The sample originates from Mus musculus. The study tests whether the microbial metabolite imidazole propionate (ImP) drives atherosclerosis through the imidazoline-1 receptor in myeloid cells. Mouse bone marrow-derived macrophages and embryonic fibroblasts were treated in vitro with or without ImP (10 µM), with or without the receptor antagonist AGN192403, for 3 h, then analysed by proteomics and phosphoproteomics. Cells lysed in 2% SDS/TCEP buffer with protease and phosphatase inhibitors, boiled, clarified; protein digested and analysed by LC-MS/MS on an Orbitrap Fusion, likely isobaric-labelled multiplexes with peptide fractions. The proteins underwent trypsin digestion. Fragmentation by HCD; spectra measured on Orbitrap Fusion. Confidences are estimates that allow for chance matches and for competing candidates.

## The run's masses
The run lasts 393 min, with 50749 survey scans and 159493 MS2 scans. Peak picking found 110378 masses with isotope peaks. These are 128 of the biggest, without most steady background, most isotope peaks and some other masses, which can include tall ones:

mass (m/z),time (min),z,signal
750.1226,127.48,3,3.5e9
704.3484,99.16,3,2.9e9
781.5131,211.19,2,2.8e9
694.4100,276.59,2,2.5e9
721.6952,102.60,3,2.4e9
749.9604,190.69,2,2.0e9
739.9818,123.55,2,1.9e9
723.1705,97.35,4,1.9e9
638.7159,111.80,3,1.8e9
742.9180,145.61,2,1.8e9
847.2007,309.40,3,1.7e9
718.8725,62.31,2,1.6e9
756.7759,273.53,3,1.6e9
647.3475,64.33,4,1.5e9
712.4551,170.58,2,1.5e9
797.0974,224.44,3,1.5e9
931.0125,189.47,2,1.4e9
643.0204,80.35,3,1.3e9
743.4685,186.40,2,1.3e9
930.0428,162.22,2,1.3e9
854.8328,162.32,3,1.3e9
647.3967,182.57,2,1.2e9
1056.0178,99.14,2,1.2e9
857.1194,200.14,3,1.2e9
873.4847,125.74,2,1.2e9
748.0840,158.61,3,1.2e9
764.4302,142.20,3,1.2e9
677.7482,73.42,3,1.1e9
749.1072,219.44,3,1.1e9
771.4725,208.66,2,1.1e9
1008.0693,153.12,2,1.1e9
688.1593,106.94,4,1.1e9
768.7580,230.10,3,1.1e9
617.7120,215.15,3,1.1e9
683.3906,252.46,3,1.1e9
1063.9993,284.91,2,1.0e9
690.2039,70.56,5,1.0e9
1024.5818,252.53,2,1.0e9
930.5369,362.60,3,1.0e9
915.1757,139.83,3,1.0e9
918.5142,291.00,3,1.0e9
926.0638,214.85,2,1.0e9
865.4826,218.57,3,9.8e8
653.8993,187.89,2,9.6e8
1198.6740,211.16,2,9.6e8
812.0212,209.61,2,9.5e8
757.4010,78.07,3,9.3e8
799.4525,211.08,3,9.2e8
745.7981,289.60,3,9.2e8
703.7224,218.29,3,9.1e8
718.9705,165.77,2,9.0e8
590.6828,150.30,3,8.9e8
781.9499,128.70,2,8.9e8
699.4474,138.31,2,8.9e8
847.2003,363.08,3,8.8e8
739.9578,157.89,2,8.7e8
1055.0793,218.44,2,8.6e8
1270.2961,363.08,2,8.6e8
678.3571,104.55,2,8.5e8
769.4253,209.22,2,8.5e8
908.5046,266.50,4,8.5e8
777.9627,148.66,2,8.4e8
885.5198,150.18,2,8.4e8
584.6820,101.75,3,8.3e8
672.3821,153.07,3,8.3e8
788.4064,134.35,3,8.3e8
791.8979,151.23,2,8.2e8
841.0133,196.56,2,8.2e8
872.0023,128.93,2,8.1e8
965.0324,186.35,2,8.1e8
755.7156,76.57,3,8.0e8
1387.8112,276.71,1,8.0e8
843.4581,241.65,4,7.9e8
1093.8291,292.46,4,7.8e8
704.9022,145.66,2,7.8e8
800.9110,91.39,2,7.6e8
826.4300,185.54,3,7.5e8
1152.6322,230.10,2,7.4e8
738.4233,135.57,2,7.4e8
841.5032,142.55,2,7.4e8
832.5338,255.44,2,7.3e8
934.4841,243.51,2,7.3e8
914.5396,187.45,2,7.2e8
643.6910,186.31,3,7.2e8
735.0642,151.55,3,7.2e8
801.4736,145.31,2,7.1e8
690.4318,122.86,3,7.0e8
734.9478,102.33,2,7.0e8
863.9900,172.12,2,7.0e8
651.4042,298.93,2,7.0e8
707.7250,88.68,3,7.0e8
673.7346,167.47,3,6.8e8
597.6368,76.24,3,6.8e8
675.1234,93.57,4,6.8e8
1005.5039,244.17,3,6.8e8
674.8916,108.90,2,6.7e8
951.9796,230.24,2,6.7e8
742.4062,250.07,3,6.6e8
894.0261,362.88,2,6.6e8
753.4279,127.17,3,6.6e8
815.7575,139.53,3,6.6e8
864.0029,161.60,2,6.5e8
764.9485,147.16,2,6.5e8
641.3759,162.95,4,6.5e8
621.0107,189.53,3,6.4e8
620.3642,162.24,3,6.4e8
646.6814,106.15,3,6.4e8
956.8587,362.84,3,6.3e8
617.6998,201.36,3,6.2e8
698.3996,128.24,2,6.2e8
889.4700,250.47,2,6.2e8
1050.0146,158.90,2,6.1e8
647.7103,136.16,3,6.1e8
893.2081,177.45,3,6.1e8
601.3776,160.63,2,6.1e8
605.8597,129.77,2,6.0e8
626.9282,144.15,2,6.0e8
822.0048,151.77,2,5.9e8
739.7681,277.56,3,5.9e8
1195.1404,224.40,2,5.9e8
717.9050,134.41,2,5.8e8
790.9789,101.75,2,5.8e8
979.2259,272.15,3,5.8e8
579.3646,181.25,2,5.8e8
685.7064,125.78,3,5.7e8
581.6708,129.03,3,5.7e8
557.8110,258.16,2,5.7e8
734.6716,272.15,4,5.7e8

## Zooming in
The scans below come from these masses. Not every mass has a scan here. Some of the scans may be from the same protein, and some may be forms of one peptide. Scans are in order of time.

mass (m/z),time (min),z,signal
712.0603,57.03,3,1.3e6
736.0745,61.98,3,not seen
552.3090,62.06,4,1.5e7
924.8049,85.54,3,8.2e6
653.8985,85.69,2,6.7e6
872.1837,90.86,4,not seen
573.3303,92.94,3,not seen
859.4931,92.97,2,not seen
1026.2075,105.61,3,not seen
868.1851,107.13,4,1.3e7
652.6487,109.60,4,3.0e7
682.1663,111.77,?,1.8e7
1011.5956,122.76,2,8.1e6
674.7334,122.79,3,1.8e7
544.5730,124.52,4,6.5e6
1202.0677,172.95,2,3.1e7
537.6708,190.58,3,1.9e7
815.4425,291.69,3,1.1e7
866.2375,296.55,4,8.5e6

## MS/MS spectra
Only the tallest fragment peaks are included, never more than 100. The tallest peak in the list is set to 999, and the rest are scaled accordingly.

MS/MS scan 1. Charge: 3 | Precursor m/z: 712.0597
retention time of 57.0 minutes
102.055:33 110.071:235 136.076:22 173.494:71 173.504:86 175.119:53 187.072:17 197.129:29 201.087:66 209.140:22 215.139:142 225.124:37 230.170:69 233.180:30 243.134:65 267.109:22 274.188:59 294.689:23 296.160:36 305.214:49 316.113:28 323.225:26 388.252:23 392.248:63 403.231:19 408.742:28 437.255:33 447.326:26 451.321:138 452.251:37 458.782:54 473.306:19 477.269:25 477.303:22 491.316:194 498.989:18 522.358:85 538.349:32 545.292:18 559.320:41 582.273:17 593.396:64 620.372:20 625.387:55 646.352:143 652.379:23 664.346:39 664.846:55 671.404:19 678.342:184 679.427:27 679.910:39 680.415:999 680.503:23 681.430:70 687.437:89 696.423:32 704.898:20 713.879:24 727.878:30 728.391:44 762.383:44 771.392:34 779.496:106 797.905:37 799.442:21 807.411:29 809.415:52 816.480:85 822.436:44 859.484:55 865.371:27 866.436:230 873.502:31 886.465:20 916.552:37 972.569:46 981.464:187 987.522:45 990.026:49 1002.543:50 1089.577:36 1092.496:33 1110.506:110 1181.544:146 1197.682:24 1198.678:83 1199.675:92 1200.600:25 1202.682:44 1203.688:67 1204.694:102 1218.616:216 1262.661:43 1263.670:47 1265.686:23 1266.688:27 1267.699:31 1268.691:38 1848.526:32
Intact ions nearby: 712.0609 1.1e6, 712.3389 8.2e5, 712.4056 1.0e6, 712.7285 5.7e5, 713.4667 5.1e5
Putative peptide: [TMTpro]-SVPVEGESEHVSAAK[TMTpro] (prob. 99%)
Assigned peaks: 110.071 -> immonium H, 1218.616 -> b9, 491.316 -> b2, 678.342 -> b10^2, 451.321 -> y1, 779.496 -> y5, 687.437 -> b4, 522.358 -> y2, 816.480 -> b5, 593.396 -> y3, 392.248 -> b1, 458.782 -> y6^2, 1002.543 -> b7, 305.214 -> intact tag, 762.383 -> b12-H2O^2, 822.436 -> y13^2, 797.905 -> b13-H2O^2, 916.552 -> y6, 1089.577 -> b8, 771.392 -> b12^2, 102.055 -> immonium E, 873.502 -> b6, 727.878 -> b11^2, 197.129 -> VP internal, 316.113 -> EGE internal, 1200.600 -> b9-H2O, 267.109 -> EH internal, 473.306 -> b2-H2O, 187.072 -> EG internal
Likely also present: [TMTpro]-M[Oxidation]IYASSK[TMTpro], 2+, precursor 712.41. Ions: 538.349 -> y2, 625.387 -> y3, 696.423 -> y4, 799.442 -> b4, 859.484 -> y5, 886.465 -> b5, 972.569 -> y6

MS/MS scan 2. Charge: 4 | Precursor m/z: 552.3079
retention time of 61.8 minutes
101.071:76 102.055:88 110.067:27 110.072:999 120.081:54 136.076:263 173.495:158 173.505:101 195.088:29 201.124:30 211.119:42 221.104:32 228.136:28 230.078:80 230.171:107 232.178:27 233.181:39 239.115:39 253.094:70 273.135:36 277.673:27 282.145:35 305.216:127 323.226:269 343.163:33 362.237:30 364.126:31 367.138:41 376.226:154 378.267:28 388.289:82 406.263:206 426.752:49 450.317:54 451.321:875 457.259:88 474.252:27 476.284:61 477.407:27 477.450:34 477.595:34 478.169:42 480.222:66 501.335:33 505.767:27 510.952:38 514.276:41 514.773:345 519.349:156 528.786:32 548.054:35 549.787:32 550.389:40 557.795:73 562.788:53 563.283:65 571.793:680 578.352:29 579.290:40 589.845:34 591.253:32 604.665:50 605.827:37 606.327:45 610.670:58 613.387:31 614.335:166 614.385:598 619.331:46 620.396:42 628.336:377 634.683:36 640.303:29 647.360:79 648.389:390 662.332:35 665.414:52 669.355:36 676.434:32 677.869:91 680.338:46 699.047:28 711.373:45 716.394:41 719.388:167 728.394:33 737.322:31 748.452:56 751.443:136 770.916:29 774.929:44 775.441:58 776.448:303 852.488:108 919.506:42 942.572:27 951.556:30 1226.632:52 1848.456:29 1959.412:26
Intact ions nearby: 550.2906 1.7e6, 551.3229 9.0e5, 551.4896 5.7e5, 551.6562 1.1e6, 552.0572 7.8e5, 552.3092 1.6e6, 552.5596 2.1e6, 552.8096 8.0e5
Putative peptide: [TMTpro]-TLEQHDNIVTHYK[TMTpro] (prob. 99%)
Assigned peaks: 110.072 -> immonium H, 451.321 -> y1, 571.793 -> b7^2, 614.385 -> y2, 648.389 -> b3, 628.336 -> b8^2, 514.773 -> b6^2, 776.448 -> b4, 136.076 -> immonium Y, 406.263 -> b1, 719.388 -> b10-H2O^2, 519.349 -> b2, 376.226 -> y3^2, 751.443 -> y3, 305.216 -> intact tag, 852.488 -> y4, 677.869 -> b9^2, 457.259 -> b5^2, 102.055 -> immonium E, 230.078 -> DN internal, 647.360 -> y8^2, 101.071 -> immonium Q, 253.094 -> HD internal, 480.222 -> HDNI internal, 563.283 -> b7-NH3^2, 476.284 -> y5^2, 748.452 -> a4, 562.788 -> b7-H2O^2, 426.752 -> y4^2, 619.331 -> b8-H2O^2, 211.119 -> TH-CO internal, 620.396 -> a3, 367.138 -> HDN internal, 239.115 -> TH internal, 669.355 -> b9-NH3^2, 548.054 -> precursor-NH3^4, 589.845 -> y7^2, 477.595 -> y9^3, 501.335 -> b2-H2O, 343.163 -> DNI internal, 728.394 -> b10^2, 221.104 -> TH-H2O internal, 201.124 -> VT internal, 951.556 -> y5, 770.916 -> y10-H2O^2, 378.267 -> a1, 228.136 -> NI internal, 505.767 -> b6-H2O^2

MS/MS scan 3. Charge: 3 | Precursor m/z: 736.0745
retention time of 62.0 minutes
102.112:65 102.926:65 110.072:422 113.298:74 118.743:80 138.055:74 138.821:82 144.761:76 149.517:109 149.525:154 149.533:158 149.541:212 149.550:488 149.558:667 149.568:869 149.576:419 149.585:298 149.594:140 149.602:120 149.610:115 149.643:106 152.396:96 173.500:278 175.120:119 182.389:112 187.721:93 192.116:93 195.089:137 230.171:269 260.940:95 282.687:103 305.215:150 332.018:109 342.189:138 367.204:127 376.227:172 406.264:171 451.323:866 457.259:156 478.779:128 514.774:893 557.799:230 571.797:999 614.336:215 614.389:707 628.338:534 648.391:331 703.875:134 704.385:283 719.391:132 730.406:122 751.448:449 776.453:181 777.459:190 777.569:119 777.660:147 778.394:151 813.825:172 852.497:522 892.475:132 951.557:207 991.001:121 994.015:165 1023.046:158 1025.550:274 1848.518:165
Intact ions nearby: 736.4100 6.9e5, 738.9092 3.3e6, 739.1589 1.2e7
The same neutral mass as scan 2, at another charge and at about the same time. Shared peaks include that scan's b7^2, b8^2, y1, y2, y3, y3^2, y4 and y5.
Putative peptide: [TMTpro]-TLEQHDNIVTHYK[TMTpro] (prob. 99%)
Assigned peaks: 571.797 -> b7^2, 514.774 -> b6^2, 451.323 -> y1, 614.389 -> y2, 628.338 -> b8^2, 852.497 -> y4, 751.448 -> y3, 110.072 -> immonium H, 648.391 -> b3, 951.557 -> y5, 776.453 -> b4, 376.227 -> y3^2, 406.264 -> b1, 457.259 -> b5^2, 305.215 -> intact tag, 719.391 -> b10-H2O^2, 892.475 -> y12-NH3^2, 730.406 -> precursor-NH3^3

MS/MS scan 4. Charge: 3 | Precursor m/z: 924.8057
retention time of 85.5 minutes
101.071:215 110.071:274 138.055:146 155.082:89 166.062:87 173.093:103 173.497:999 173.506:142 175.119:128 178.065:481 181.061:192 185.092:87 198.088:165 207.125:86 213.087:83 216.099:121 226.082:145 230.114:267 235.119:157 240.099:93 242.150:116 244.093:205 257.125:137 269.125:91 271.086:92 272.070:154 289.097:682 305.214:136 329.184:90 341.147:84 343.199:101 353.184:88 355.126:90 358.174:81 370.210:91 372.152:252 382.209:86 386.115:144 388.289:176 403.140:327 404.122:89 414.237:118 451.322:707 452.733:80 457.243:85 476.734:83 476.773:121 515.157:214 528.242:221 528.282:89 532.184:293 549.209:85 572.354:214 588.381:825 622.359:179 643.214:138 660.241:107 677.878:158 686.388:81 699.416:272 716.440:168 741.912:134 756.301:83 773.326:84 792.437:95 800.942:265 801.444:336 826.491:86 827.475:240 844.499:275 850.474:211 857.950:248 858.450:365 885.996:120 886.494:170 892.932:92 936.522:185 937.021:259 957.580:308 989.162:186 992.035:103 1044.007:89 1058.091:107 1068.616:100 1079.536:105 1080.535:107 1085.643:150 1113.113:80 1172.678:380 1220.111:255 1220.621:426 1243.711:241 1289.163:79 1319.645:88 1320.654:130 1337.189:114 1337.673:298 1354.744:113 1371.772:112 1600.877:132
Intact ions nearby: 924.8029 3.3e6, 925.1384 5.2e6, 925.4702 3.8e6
Putative peptide: C[Carbamidomethyl]QNEQLQTAVTQQASQIQQHK[TMTpro] (prob. 99%)
Assigned peaks: 588.381 -> y2, 451.322 -> y1, 289.097 -> b2, 1172.678 -> y7, 801.444 -> y11^2+i, 403.140 -> b3, 957.580 -> y5, 532.184 -> b4, 844.499 -> y4, 110.071 -> immonium H, 699.416 -> y3-NH3, 230.114 -> QT internal, 800.942 -> y11^2, 937.021 -> y14^2+i, 372.152 -> QNE internal, 1243.711 -> y8, 827.475 -> y4-NH3, 101.071 -> immonium Q, 515.157 -> b4-NH3, 850.474 -> y12^2, 244.093 -> NE internal, 936.522 -> y14^2, 622.359 -> y8^2, 886.494 -> y13^2+i, 716.440 -> y3, 198.088 -> SQ-H2O internal, 677.878 -> y9-NH3^2, 272.070 -> b2-NH3, 1085.643 -> y6, 226.082 -> NE-H2O internal, 386.115 -> b3-NH3, 643.214 -> b5-NH3, 257.125 -> QQ internal, 305.214 -> intact tag, 741.912 -> y10-NH3^2, 1600.877 -> y11, 216.099 -> SQ internal, 885.996 -> y13^2, 414.237 -> y4-NH3^2, 242.150 -> QL internal, 1354.744 -> y9-NH3, 1371.772 -> y9, 660.241 -> b5, 173.093 -> TA internal, 992.035 -> y15-NH3^2, 343.199 -> LQT internal, 1068.616 -> y6-NH3, 792.437 -> y11-NH3^2, 271.086 -> b2-H2O, 370.210 -> QLQ internal, 329.184 -> VTQ internal, 155.082 -> TA-H2O internal, 826.491 -> y4-H2O, 457.243 -> VTQQ internal, 773.326 -> b6, 756.301 -> b6-NH3, 358.174 -> TQQ internal, 686.388 -> y9^2

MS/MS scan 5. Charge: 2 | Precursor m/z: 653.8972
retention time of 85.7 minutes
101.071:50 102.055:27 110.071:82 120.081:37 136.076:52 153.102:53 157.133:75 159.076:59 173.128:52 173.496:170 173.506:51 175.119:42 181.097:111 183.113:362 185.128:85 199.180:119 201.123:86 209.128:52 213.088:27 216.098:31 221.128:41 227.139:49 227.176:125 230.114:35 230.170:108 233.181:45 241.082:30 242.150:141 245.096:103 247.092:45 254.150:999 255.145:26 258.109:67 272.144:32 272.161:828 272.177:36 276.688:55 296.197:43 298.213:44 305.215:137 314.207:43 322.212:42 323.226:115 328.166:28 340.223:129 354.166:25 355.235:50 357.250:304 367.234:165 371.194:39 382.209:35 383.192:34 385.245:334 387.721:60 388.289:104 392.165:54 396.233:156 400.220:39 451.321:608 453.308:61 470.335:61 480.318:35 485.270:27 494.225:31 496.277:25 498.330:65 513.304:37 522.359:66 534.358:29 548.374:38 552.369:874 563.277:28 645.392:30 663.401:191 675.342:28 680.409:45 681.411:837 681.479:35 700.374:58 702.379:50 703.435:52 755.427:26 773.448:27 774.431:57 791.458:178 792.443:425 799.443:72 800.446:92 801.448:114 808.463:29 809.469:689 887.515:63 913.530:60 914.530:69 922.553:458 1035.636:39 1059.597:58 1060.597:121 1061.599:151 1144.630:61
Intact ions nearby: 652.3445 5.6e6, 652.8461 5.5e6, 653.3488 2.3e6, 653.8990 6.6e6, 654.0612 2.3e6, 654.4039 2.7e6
Putative peptide: LSALLQETK[TMTpro] (prob. 99%)
Assigned peaks: 254.150 -> b3-H2O, 552.369 -> y2, 681.411 -> y3, 272.161 -> b3, 809.469 -> y4, 451.321 -> y1, 922.553 -> y5, 792.443 -> y4-NH3, 183.113 -> b2-H2O, 385.245 -> b4, 357.250 -> a4, 663.401 -> y3-H2O, 791.458 -> y4-H2O, 367.234 -> b4-H2O, 396.233 -> y4-H2O^2, 242.150 -> LQ internal, 305.215 -> intact tag, 227.176 -> LL internal, 199.180 -> LL-CO internal, 201.123 -> b2, 185.128 -> AL internal, 157.133 -> AL-CO internal, 258.109 -> QE internal, 498.330 -> b5, 470.335 -> a5, 159.076 -> SA internal, 173.128 -> a2, 101.071 -> immonium Q, 355.235 -> LLQ internal, 298.213 -> ALL internal, 1035.636 -> y6, 371.194 -> LQE internal, 480.318 -> b5-H2O, 230.114 -> QE-CO internal, 645.392 -> precursor-NH3^2, 534.358 -> y2-H2O, 102.055 -> immonium E, 755.427 -> b7

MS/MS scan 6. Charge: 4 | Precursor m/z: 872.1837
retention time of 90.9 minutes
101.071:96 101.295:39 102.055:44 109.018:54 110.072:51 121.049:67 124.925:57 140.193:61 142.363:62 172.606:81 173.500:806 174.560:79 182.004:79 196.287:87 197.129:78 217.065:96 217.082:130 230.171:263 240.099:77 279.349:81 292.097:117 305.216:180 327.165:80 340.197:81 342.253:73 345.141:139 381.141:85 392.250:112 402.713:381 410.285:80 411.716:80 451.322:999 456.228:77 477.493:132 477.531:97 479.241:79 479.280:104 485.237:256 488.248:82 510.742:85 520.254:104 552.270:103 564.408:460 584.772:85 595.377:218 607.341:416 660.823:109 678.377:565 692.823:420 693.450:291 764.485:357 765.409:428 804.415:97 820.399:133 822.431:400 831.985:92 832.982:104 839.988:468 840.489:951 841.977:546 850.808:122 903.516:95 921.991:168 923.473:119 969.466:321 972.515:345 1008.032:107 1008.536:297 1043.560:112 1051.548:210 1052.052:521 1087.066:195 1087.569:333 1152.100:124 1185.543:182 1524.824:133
Putative peptide: [TMTpro]-SSQASGM[Oxidation]SEQASATC[Carbamidomethyl]PPRDPEQVAELK[TMTpro] (prob. 99%)
Assigned peaks: 451.322 -> y1, 678.377 -> b4, 841.977 -> y12^2, 1052.052 -> y16^2+i, 564.408 -> y2, 765.409 -> b5, 607.341 -> b3, 822.431 -> b6, 764.485 -> y4, 972.515 -> y14^2, 1087.569 -> y17^2+i, 969.466 -> b7, 693.450 -> y3, 1051.548 -> y16^2, 1087.066 -> y17^2, 1185.543 -> b9, 305.216 -> intact tag, 921.991 -> y13^2, 345.141 -> SEQ internal, 217.082 -> SE internal, 292.097 -> SGM[Oxidation] internal, 392.250 -> b1, 1008.032 -> y15^2, 479.280 -> b2, 804.415 -> b6-H2O, 101.071 -> immonium Q, 102.055 -> immonium E

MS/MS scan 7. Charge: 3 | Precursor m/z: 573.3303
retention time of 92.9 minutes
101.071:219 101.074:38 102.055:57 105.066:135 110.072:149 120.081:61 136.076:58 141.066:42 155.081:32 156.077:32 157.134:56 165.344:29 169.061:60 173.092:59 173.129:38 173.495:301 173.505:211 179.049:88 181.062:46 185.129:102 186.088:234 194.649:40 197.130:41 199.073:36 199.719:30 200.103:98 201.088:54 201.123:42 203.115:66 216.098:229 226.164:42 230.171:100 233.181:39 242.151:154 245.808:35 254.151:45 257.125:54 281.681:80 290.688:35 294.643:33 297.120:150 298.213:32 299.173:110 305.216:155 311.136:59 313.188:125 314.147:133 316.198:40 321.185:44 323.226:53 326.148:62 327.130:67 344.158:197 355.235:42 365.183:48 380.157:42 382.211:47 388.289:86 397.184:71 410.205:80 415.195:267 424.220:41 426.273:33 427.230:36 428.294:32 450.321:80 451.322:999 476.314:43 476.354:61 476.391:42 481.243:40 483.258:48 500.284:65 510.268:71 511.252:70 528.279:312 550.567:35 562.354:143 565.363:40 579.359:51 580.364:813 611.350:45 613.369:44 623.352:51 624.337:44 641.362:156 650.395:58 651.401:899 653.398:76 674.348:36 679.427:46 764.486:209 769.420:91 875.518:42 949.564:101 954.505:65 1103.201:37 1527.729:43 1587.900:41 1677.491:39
Putative peptide: SQQALLQGQLAEK[TMTpro] (prob. 99%)
Assigned peaks: 451.322 -> y1, 651.401 -> y3, 580.364 -> y2, 528.279 -> b5, 415.195 -> b4, 186.088 -> QG internal, 216.098 -> b2, 101.071 -> immonium Q, 764.486 -> y4, 344.158 -> b3, 641.362 -> b6, 305.216 -> intact tag, 242.151 -> LQ internal, 562.354 -> y2-H2O, 314.147 -> QGQ internal, 313.188 -> QAL internal, 299.173 -> LQG internal, 185.129 -> AL internal, 949.564 -> y6, 200.103 -> QA internal, 769.420 -> b7, 281.681 -> y2-H2O^2, 397.184 -> b4-H2O, 510.268 -> b5-H2O, 511.252 -> b5-NH3, 327.130 -> b3-NH3, 500.284 -> a5, 954.505 -> b9, 326.148 -> b3-H2O, 173.092 -> AE-CO internal, 102.055 -> immonium E, 157.134 -> AL-CO internal, 201.088 -> AE internal, 257.125 -> QQ internal, 623.352 -> b6-H2O, 613.369 -> a6, 624.337 -> b6-NH3, 875.518 -> y5-NH3, 226.164 -> y1^2, 355.235 -> LLQ internal, 427.230 -> LQGQ internal, 199.073 -> b2-NH3, 290.688 -> y2^2, 426.273 -> QALL internal, 298.213 -> ALL internal

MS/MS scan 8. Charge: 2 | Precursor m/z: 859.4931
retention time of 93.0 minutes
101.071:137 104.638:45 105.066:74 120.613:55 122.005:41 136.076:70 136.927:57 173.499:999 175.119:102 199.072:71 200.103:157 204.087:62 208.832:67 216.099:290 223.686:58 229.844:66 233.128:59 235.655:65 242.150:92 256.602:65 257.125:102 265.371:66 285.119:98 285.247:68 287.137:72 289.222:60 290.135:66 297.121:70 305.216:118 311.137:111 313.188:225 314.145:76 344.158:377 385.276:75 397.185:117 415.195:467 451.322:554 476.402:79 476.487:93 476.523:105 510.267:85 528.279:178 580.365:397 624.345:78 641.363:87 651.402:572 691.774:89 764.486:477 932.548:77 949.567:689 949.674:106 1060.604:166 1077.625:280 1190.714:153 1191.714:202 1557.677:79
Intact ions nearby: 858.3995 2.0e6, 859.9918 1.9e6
Same neutral mass as scan 7, at another charge and at about the same time. Recurring here: that scan's b4, b5, b6, y1, y2, y3, y4 and y6.
Putative peptide: SQQALLQGQLAEK[TMTpro] (prob. 99%)
Assigned peaks: 949.567 -> y6, 651.402 -> y3, 451.322 -> y1, 764.486 -> y4, 415.195 -> b4, 580.365 -> y2, 344.158 -> b3, 216.099 -> b2, 1077.625 -> y7, 313.188 -> QAL internal, 1191.714 -> y8+i, 528.279 -> b5, 1060.604 -> y7-NH3, 200.103 -> QA internal, 1190.714 -> y8, 101.071 -> immonium Q, 305.216 -> intact tag, 397.185 -> b4-H2O, 257.125 -> QQ internal, 242.150 -> LQ internal, 641.363 -> b6, 510.267 -> b5-H2O, 932.548 -> y6-NH3, 314.145 -> QGQ internal, 199.072 -> b2-NH3

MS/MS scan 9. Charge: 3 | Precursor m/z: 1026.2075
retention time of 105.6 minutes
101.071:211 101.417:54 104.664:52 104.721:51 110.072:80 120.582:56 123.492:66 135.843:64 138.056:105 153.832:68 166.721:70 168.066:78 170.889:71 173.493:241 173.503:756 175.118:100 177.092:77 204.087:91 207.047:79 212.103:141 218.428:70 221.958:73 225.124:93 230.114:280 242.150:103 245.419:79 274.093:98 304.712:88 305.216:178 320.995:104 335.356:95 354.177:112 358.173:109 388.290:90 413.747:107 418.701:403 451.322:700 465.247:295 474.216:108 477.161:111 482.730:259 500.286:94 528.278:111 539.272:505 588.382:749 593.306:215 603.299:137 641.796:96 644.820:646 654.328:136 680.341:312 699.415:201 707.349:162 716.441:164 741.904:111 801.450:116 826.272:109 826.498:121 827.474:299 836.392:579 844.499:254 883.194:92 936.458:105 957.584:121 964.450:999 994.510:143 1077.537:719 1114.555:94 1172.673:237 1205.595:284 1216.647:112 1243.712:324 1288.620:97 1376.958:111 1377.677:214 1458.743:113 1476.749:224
Relative to scan 4, this peptide measures about 304.21 Da heavier. The peaks in common include that scan's y1, y2, y3, y4, y5, y7 and y8. Shifted by that mass: that scan's b2 to 593.306, b3 to 707.349, b4 to 836.392, b5 to 964.450, b6 to 1077.537.
Putative peptide: [TMTpro]-C[Carbamidomethyl]QNEQLQTAVTQQASQIQQHK[TMTpro] (prob. 99%)
Assigned peaks: 964.450 -> b5, 588.382 -> y2, 1077.537 -> b6, 451.322 -> y1, 836.392 -> b4, 1243.712 -> y8, 827.474 -> y4-NH3, 465.247 -> b1, 1205.595 -> b7, 230.114 -> QT internal, 844.499 -> y4, 1172.673 -> y7, 1476.749 -> b10, 593.306 -> b2, 1377.677 -> b9, 101.071 -> immonium Q, 699.415 -> y3-NH3, 305.216 -> intact tag, 716.441 -> y3, 707.349 -> b3, 212.103 -> QT-H2O internal, 957.584 -> y5, 1458.743 -> b10-H2O, 741.904 -> y10-NH3^2, 358.173 -> TQQ internal, 936.458 -> a5, 242.150 -> QL internal, 110.072 -> immonium H

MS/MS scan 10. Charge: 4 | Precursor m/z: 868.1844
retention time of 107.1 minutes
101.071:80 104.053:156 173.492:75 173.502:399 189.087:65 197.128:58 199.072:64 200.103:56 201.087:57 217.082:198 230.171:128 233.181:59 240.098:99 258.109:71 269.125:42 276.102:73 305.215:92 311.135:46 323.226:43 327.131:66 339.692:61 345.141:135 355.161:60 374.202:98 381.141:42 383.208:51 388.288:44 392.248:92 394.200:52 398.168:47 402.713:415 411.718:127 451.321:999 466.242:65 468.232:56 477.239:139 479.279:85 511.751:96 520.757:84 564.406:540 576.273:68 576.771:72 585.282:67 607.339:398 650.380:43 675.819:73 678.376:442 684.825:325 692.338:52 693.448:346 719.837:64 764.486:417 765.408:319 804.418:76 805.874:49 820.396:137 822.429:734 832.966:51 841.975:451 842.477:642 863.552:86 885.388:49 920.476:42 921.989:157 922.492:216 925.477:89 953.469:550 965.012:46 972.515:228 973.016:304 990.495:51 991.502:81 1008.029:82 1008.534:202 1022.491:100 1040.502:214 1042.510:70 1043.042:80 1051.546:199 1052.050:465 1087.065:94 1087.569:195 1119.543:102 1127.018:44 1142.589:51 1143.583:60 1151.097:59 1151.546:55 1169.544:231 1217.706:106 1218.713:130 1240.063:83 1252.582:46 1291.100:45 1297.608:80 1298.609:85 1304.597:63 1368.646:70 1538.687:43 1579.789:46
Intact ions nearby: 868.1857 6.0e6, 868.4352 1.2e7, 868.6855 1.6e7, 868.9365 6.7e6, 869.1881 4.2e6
Compared with scan 6, this peptide measures about 16.00 Da lighter. Shared peaks include scan 6's y3, y4, y12^2, y13^2, y14^2, y15^2, y16^2 and y17^2. Moved by the same mass: that scan's b7 to 953.469, b9 to 1169.544.
Putative peptide: [TMTpro]-SSQASGMSEQASATC[Carbamidomethyl]PPRDPEQVAELK[TMTpro] (prob. 99%)
Assigned peaks: 451.321 -> y1, 822.429 -> b6, 842.477 -> y12^2+i, 953.469 -> b7, 564.406 -> y2, 1052.050 -> y16^2+i, 841.975 -> y12^2, 678.376 -> b4, 764.486 -> y4, 607.339 -> b3, 693.448 -> y3, 765.408 -> b5, 973.016 -> y14^2+i, 1169.544 -> b9, 972.515 -> y14^2, 922.492 -> y13^2+i, 1040.502 -> b8, 1051.546 -> y16^2, 217.082 -> SE internal, 1087.569 -> y17^2+i, 921.989 -> y13^2, 104.053 -> immonium M, 345.141 -> SEQ internal, 1218.713 -> y8+i, 1217.706 -> y8, 1022.491 -> b8-H2O, 240.098 -> EQ-H2O internal, 1087.065 -> y17^2, 392.248 -> b1, 305.215 -> intact tag, 925.477 -> a7, 863.552 -> y5, 1298.609 -> b10+i, 479.279 -> b2, 1240.063 -> b21^2, 1008.029 -> y15^2, 101.071 -> immonium Q, 1297.608 -> b10, 1043.042 -> y16-NH3^2, 804.418 -> b6-H2O, 276.102 -> SGM internal, 258.109 -> EQ internal, 1368.646 -> b11, 327.131 -> SEQ-H2O internal, 189.087 -> SE-CO internal, 466.242 -> PPRD internal, 199.072 -> SE-H2O internal, 355.161 -> PEQ internal, 1151.097 -> y18^2, 201.087 -> AE internal, 200.103 -> QA internal, 692.338 -> PPRDPE internal, 1142.589 -> y18-NH3^2, 832.966 -> y12-H2O^2, 1127.018 -> b19^2, 650.380 -> a4

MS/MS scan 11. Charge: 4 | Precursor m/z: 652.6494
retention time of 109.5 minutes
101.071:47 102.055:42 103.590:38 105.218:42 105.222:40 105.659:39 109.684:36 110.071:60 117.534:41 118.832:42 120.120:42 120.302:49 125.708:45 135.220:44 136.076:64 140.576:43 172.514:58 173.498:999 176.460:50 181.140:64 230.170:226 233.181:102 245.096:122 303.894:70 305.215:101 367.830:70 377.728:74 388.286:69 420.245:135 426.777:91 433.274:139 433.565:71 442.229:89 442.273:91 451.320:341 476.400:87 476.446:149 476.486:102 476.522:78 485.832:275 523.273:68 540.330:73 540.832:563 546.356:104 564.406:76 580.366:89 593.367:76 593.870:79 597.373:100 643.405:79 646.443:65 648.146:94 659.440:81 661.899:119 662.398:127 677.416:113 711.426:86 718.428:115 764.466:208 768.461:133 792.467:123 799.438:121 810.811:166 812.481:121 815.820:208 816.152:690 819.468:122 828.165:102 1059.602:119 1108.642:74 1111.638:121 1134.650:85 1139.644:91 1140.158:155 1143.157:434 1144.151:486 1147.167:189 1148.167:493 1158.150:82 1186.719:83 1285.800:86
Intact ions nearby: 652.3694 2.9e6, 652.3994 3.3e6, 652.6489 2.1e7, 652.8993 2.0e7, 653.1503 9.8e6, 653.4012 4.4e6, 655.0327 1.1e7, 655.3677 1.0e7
Putative peptide: [TMTpro]-DK[TMTpro]LDLEVTDSK[TMTpro]K[TMTpro] (prob. 99%)
Assigned peaks: 540.832 -> b4^2, 451.320 -> y1, 485.832 -> y3^2, 764.466 -> y8^2, 420.245 -> b1, 662.398 -> b6^2+i, 819.468 -> b9^2, 661.899 -> b6^2, 305.215 -> intact tag, 597.373 -> b5^2, 648.146 -> precursor-H2O^4, 426.777 -> b2^2, 711.426 -> b7^2, 1285.800 -> y6, 1186.719 -> y5, 593.870 -> y5^2, 643.405 -> y6^2, 102.055 -> immonium E

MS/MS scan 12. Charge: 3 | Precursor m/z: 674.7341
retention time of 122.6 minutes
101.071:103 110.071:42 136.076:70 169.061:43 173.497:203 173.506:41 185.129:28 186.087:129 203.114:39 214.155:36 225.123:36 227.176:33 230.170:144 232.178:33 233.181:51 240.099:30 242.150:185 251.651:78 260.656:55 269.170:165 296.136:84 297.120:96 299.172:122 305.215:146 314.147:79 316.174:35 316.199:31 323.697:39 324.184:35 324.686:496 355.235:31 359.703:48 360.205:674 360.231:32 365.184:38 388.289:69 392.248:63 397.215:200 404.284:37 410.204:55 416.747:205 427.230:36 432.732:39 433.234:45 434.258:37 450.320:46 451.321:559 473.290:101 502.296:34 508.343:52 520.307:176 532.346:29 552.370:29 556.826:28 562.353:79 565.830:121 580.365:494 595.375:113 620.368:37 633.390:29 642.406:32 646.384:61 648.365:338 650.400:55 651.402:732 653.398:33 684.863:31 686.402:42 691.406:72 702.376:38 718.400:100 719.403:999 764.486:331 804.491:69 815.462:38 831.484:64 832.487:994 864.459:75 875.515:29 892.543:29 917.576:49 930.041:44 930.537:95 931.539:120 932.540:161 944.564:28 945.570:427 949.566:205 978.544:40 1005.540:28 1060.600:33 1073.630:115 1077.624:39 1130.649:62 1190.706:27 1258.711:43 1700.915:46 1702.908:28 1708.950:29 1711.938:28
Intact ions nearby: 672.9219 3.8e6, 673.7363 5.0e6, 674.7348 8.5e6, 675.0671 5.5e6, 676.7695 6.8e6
Relative to scan 8, this peptide measures about 304.21 Da heavier. The peaks in common include that scan's y1, y2, y3, y4, y6, y7 and y8. Shifted by that mass: that scan's b2 to 520.307, b3 to 648.365, b4 to 719.403, b5 to 832.487, b6 to 945.570.
Putative peptide: [TMTpro]-SQQALLQGQLAEK[TMTpro] (prob. 99%)
Assigned peaks: 719.403 -> b4, 832.487 -> b5, 651.402 -> y3, 451.321 -> y1, 580.365 -> y2, 945.570 -> b6, 648.365 -> b3, 764.486 -> y4, 949.566 -> y6, 242.150 -> LQ internal, 520.307 -> b2, 932.540 -> y6-NH3, 305.215 -> intact tag, 186.087 -> QG internal, 299.172 -> LQG internal, 1073.630 -> b7, 101.071 -> immonium Q, 562.353 -> y2-H2O, 314.147 -> QGQ internal, 691.406 -> a4, 804.491 -> a5, 392.248 -> b1, 1130.649 -> b8, 917.576 -> a6, 1258.711 -> b9, 1077.624 -> y7, 815.462 -> b5-NH3, 702.376 -> b4-NH3, 620.368 -> a3, 214.155 -> LQ-CO internal, 427.230 -> LQGQ internal, 502.296 -> b2-H2O, 1060.600 -> y7-NH3, 227.176 -> LL internal, 355.235 -> LLQ internal, 892.543 -> y5, 633.390 -> y3-H2O, 875.515 -> y5-NH3, 185.129 -> AL internal, 1190.706 -> y8

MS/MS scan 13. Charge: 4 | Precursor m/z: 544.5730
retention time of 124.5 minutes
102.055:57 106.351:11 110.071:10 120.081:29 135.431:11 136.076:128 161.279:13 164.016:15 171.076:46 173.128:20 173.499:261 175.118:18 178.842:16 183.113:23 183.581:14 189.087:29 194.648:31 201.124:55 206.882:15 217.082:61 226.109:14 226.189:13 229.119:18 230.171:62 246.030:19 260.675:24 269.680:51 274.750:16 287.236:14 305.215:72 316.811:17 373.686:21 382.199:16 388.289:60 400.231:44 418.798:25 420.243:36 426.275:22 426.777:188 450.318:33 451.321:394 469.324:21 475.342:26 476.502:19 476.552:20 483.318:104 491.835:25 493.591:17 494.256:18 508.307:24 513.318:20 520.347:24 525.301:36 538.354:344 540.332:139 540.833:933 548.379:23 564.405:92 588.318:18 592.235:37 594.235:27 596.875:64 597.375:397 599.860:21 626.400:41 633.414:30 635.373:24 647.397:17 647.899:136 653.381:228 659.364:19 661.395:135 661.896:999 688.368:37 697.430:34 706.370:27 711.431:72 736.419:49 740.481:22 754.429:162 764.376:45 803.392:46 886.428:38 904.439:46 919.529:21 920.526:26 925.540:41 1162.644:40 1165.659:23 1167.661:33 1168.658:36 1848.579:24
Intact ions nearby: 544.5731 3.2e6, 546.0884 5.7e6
Relative to scan 11, this peptide measures about 432.31 Da lighter. Recurring here: scan 11's b1, b2^2, b4^2, b5^2, b6^2, b7^2 and y1. Shifted by that mass, divided by the ion's charge: that scan's y3^2 to 269.680 (y2^2 here), y5 to 754.429 (y4 here).
Putative peptide: [TMTpro]-DK[TMTpro]LDLEVTDSK[TMTpro] (prob. 99%)
Assigned peaks: 661.896 -> b6^2, 540.833 -> b4^2, 597.375 -> b5^2, 451.321 -> y1, 538.354 -> y2, 653.381 -> y3, 426.777 -> b2^2, 754.429 -> y4, 483.318 -> b3^2, 711.431 -> b7^2, 305.215 -> intact tag, 217.082 -> TD internal, 102.055 -> immonium E, 201.124 -> VT internal, 269.680 -> y2^2, 736.419 -> y4-H2O, 420.243 -> b1, 189.087 -> TD-CO internal, 260.675 -> y2-H2O^2, 520.347 -> y2-H2O, 635.373 -> y3-H2O, 183.113 -> VT-H2O internal, 173.128 -> VT-CO internal, 229.119 -> LD internal

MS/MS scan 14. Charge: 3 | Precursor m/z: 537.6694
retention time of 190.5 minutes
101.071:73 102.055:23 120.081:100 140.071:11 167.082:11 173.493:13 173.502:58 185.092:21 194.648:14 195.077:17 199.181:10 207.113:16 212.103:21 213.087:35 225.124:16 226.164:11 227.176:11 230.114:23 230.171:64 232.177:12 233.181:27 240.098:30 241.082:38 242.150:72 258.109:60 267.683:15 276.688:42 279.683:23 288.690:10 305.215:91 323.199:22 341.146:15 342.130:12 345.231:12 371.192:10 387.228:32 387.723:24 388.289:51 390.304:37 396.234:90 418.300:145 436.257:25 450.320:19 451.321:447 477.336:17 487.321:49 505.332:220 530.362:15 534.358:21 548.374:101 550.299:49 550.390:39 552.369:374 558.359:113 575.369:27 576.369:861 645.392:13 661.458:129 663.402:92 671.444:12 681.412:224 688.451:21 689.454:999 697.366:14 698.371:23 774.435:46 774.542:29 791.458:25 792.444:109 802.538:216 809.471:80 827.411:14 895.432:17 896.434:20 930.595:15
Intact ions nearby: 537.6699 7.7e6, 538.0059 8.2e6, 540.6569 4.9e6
Compared with scan 5, this peptide measures about 304.21 Da heavier. The peaks in common include that scan's y1, y2, y3 and y4. Moved by the same mass: that scan's b2 to 505.332, b3 to 576.369, b4 to 689.454, b5 to 802.538.
Putative peptide: [TMTpro]-LSALLQETK[TMTpro] (prob. 99%)
Assigned peaks: 689.454 -> b4, 576.369 -> b3, 451.321 -> y1, 552.369 -> y2, 681.412 -> y3, 505.332 -> b2, 802.538 -> b5, 418.300 -> b1, 661.458 -> a4, 558.359 -> b3-H2O, 792.444 -> y4-NH3, 548.374 -> a3, 663.402 -> y3-H2O, 305.215 -> intact tag, 396.234 -> y4-H2O^2, 809.471 -> y4, 101.071 -> immonium Q, 242.150 -> LQ internal, 258.109 -> QE internal, 487.321 -> b2-H2O, 276.688 -> y2^2, 390.304 -> a1, 240.098 -> QE-H2O internal, 774.542 -> a5, 791.458 -> y4-H2O, 102.055 -> immonium E, 230.114 -> QE-CO internal, 534.358 -> y2-H2O, 477.336 -> a2, 267.683 -> y2-H2O^2, 930.595 -> b6, 671.444 -> b4-H2O, 227.176 -> LL internal, 226.164 -> y1^2, 371.192 -> LQE internal, 199.181 -> LL-CO internal

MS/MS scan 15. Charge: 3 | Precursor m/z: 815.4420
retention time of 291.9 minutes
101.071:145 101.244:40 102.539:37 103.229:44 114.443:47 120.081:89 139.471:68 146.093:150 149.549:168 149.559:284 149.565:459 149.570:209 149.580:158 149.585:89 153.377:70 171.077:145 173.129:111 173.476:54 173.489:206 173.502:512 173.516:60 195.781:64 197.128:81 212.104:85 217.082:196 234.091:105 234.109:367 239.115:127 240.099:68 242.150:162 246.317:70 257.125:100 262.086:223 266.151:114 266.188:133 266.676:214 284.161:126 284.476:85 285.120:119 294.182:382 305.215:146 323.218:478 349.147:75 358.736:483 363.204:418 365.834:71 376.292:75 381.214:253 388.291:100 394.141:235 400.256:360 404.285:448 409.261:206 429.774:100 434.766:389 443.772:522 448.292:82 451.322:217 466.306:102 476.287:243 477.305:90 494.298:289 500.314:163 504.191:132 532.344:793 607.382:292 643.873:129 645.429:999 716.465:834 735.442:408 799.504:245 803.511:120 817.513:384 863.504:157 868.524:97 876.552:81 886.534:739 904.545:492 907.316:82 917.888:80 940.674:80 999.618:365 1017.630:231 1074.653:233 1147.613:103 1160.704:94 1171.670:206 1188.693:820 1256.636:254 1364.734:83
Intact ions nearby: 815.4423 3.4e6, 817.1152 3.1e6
Putative peptide: [TMTpro]-VQLATSIGNPPVSLLQQC[Carbamidomethyl]TN (prob. 99%)
Assigned peaks: 645.429 -> b3, 716.465 -> b4, 1188.693 -> b9, 532.344 -> b2, 886.534 -> b6-H2O, 904.545 -> b6, 404.285 -> b1, 817.513 -> b5, 294.182 -> PPV internal, 234.109 -> y2, 999.618 -> b7-H2O, 607.382 -> PPVSLL internal, 494.298 -> PPVSL internal, 1256.636 -> y11, 381.214 -> PPVS internal, 799.504 -> b5-H2O, 394.141 -> y3, 1074.653 -> b8, 1017.630 -> b7, 262.086 -> C[Carbamidomethyl]T internal, 1171.670 -> b9-NH3, 217.082 -> y2-NH3, 242.150 -> QL internal, 305.215 -> intact tag, 101.071 -> immonium Q, 504.191 -> y4-H2O, 284.161 -> PVS internal, 266.151 -> PVS-H2O internal, 234.091 -> C[Carbamidomethyl]T-CO internal, 257.125 -> QQ internal, 1160.704 -> a9, 212.104 -> NP internal, 876.552 -> a6, 197.128 -> PV internal, 376.292 -> a1

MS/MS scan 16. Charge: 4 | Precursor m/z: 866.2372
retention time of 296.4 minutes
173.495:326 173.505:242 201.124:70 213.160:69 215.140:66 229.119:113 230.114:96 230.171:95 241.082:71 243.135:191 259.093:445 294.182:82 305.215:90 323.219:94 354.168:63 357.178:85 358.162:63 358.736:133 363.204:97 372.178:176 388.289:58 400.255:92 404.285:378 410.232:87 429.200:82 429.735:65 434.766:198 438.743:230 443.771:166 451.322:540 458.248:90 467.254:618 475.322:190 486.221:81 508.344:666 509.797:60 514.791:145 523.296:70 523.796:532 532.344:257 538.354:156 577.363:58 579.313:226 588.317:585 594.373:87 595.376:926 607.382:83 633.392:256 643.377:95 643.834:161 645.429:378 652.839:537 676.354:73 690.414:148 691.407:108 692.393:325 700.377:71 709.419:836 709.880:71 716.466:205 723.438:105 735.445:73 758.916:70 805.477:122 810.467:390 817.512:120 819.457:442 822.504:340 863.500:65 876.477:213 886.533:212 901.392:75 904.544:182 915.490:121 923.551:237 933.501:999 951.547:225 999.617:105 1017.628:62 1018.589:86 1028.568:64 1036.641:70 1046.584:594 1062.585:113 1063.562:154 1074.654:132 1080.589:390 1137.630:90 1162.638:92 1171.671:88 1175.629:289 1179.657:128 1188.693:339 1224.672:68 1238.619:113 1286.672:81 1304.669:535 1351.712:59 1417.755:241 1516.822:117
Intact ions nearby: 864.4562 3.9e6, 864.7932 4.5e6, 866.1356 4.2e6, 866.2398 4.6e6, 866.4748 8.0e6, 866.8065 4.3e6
Relative to scan 15, this peptide measures about 1017.62 Da heavier. Shared peaks include scan 15's b2, b3, b4, b5, b6, b7, b8 and b9.
Putative peptide: [TMTpro]-VQLATSIGNPPVSLLQQC[Carbamidomethyl]TNILSQGSK[TMTpro] (prob. 99%)
Assigned peaks: 595.376 -> y3, 451.322 -> y1, 810.467 -> y5, 1080.589 -> y17-NH3^2, 404.285 -> b1, 645.429 -> b3, 1188.693 -> b9, 532.344 -> b2, 923.551 -> y6, 886.533 -> b6-H2O, 716.466 -> b4, 904.544 -> b6, 538.354 -> y2, 1074.654 -> b8, 817.512 -> b5, 723.438 -> y4, 999.617 -> b7-H2O, 305.215 -> intact tag, 1137.630 -> y18^2, 1171.671 -> b9-NH3, 607.382 -> PPVSLL internal, 294.182 -> PPV internal, 1036.641 -> y7, 1017.628 -> b7, 577.363 -> y3-H2O
Likely also present: [TMTpro]-VAGTGEGGLEELVEELNSGK[TMTpro], 3+, precursor 866.14. Ions: 475.322 -> b2, 508.344 -> y2, 633.392 -> b4, 690.414 -> b5, 709.419 -> y4, 819.457 -> b6, 822.504 -> y5, 876.477 -> b7, 933.501 -> b8, 951.547 -> y6, 1046.584 -> b9, 1175.629 -> b10, 1179.657 -> y8, 1304.669 -> b11, 1417.755 -> b12, 1516.822 -> b13

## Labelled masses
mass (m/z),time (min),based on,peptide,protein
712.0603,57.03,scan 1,[TMTpro]-SVPVEGESEHVSAAK[TMTpro],Uso1
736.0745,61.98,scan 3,[TMTpro]-TLEQHDNIVTHYK[TMTpro],Uso1
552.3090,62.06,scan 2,[TMTpro]-TLEQHDNIVTHYK[TMTpro],Uso1
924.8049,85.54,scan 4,C[Carbamidomethyl]QNEQLQTAVTQQASQIQQHK[TMTpro],Uso1
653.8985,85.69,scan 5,LSALLQETK[TMTpro],Uso1
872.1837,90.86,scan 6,[TMTpro]-SSQASGM[Oxidation]SEQASATC[Carbamidomethyl]PPRDPEQVAELK[TMTpro],Uso1
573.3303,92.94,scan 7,SQQALLQGQLAEK[TMTpro],Uso1
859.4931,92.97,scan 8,SQQALLQGQLAEK[TMTpro],Uso1
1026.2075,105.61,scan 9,[TMTpro]-C[Carbamidomethyl]QNEQLQTAVTQQASQIQQHK[TMTpro],Uso1
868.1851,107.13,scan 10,[TMTpro]-SSQASGMSEQASATC[Carbamidomethyl]PPRDPEQVAELK[TMTpro],Uso1
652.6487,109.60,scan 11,[TMTpro]-DK[TMTpro]LDLEVTDSK[TMTpro]K[TMTpro],Uso1
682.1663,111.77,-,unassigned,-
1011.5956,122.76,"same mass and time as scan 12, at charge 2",[TMTpro]-SQQALLQGQLAEK[TMTpro],Uso1
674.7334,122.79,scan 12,[TMTpro]-SQQALLQGQLAEK[TMTpro],Uso1
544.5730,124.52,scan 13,[TMTpro]-DK[TMTpro]LDLEVTDSK[TMTpro],Uso1
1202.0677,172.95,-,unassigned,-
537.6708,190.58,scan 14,[TMTpro]-LSALLQETK[TMTpro],Uso1
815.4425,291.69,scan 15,[TMTpro]-VQLATSIGNPPVSLLQQC[Carbamidomethyl]TN,Uso1
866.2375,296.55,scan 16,[TMTpro]-VQLATSIGNPPVSLLQQC[Carbamidomethyl]TNILSQGSK[TMTpro],Uso1

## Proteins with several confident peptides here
- Scans 1, 2, 3, 4, 5, 6, 7, 8, 9, 10, 11, 12, 13, 14, 15 and 16: 10 peptides of General vesicular transport factor p115 (Uso1, Q9Z1Z0). These scans cover residues 461-487, 644-656, 678-698, 744-756, 765-791, 828-842, 850-858 and 893-904 of its 959 residues.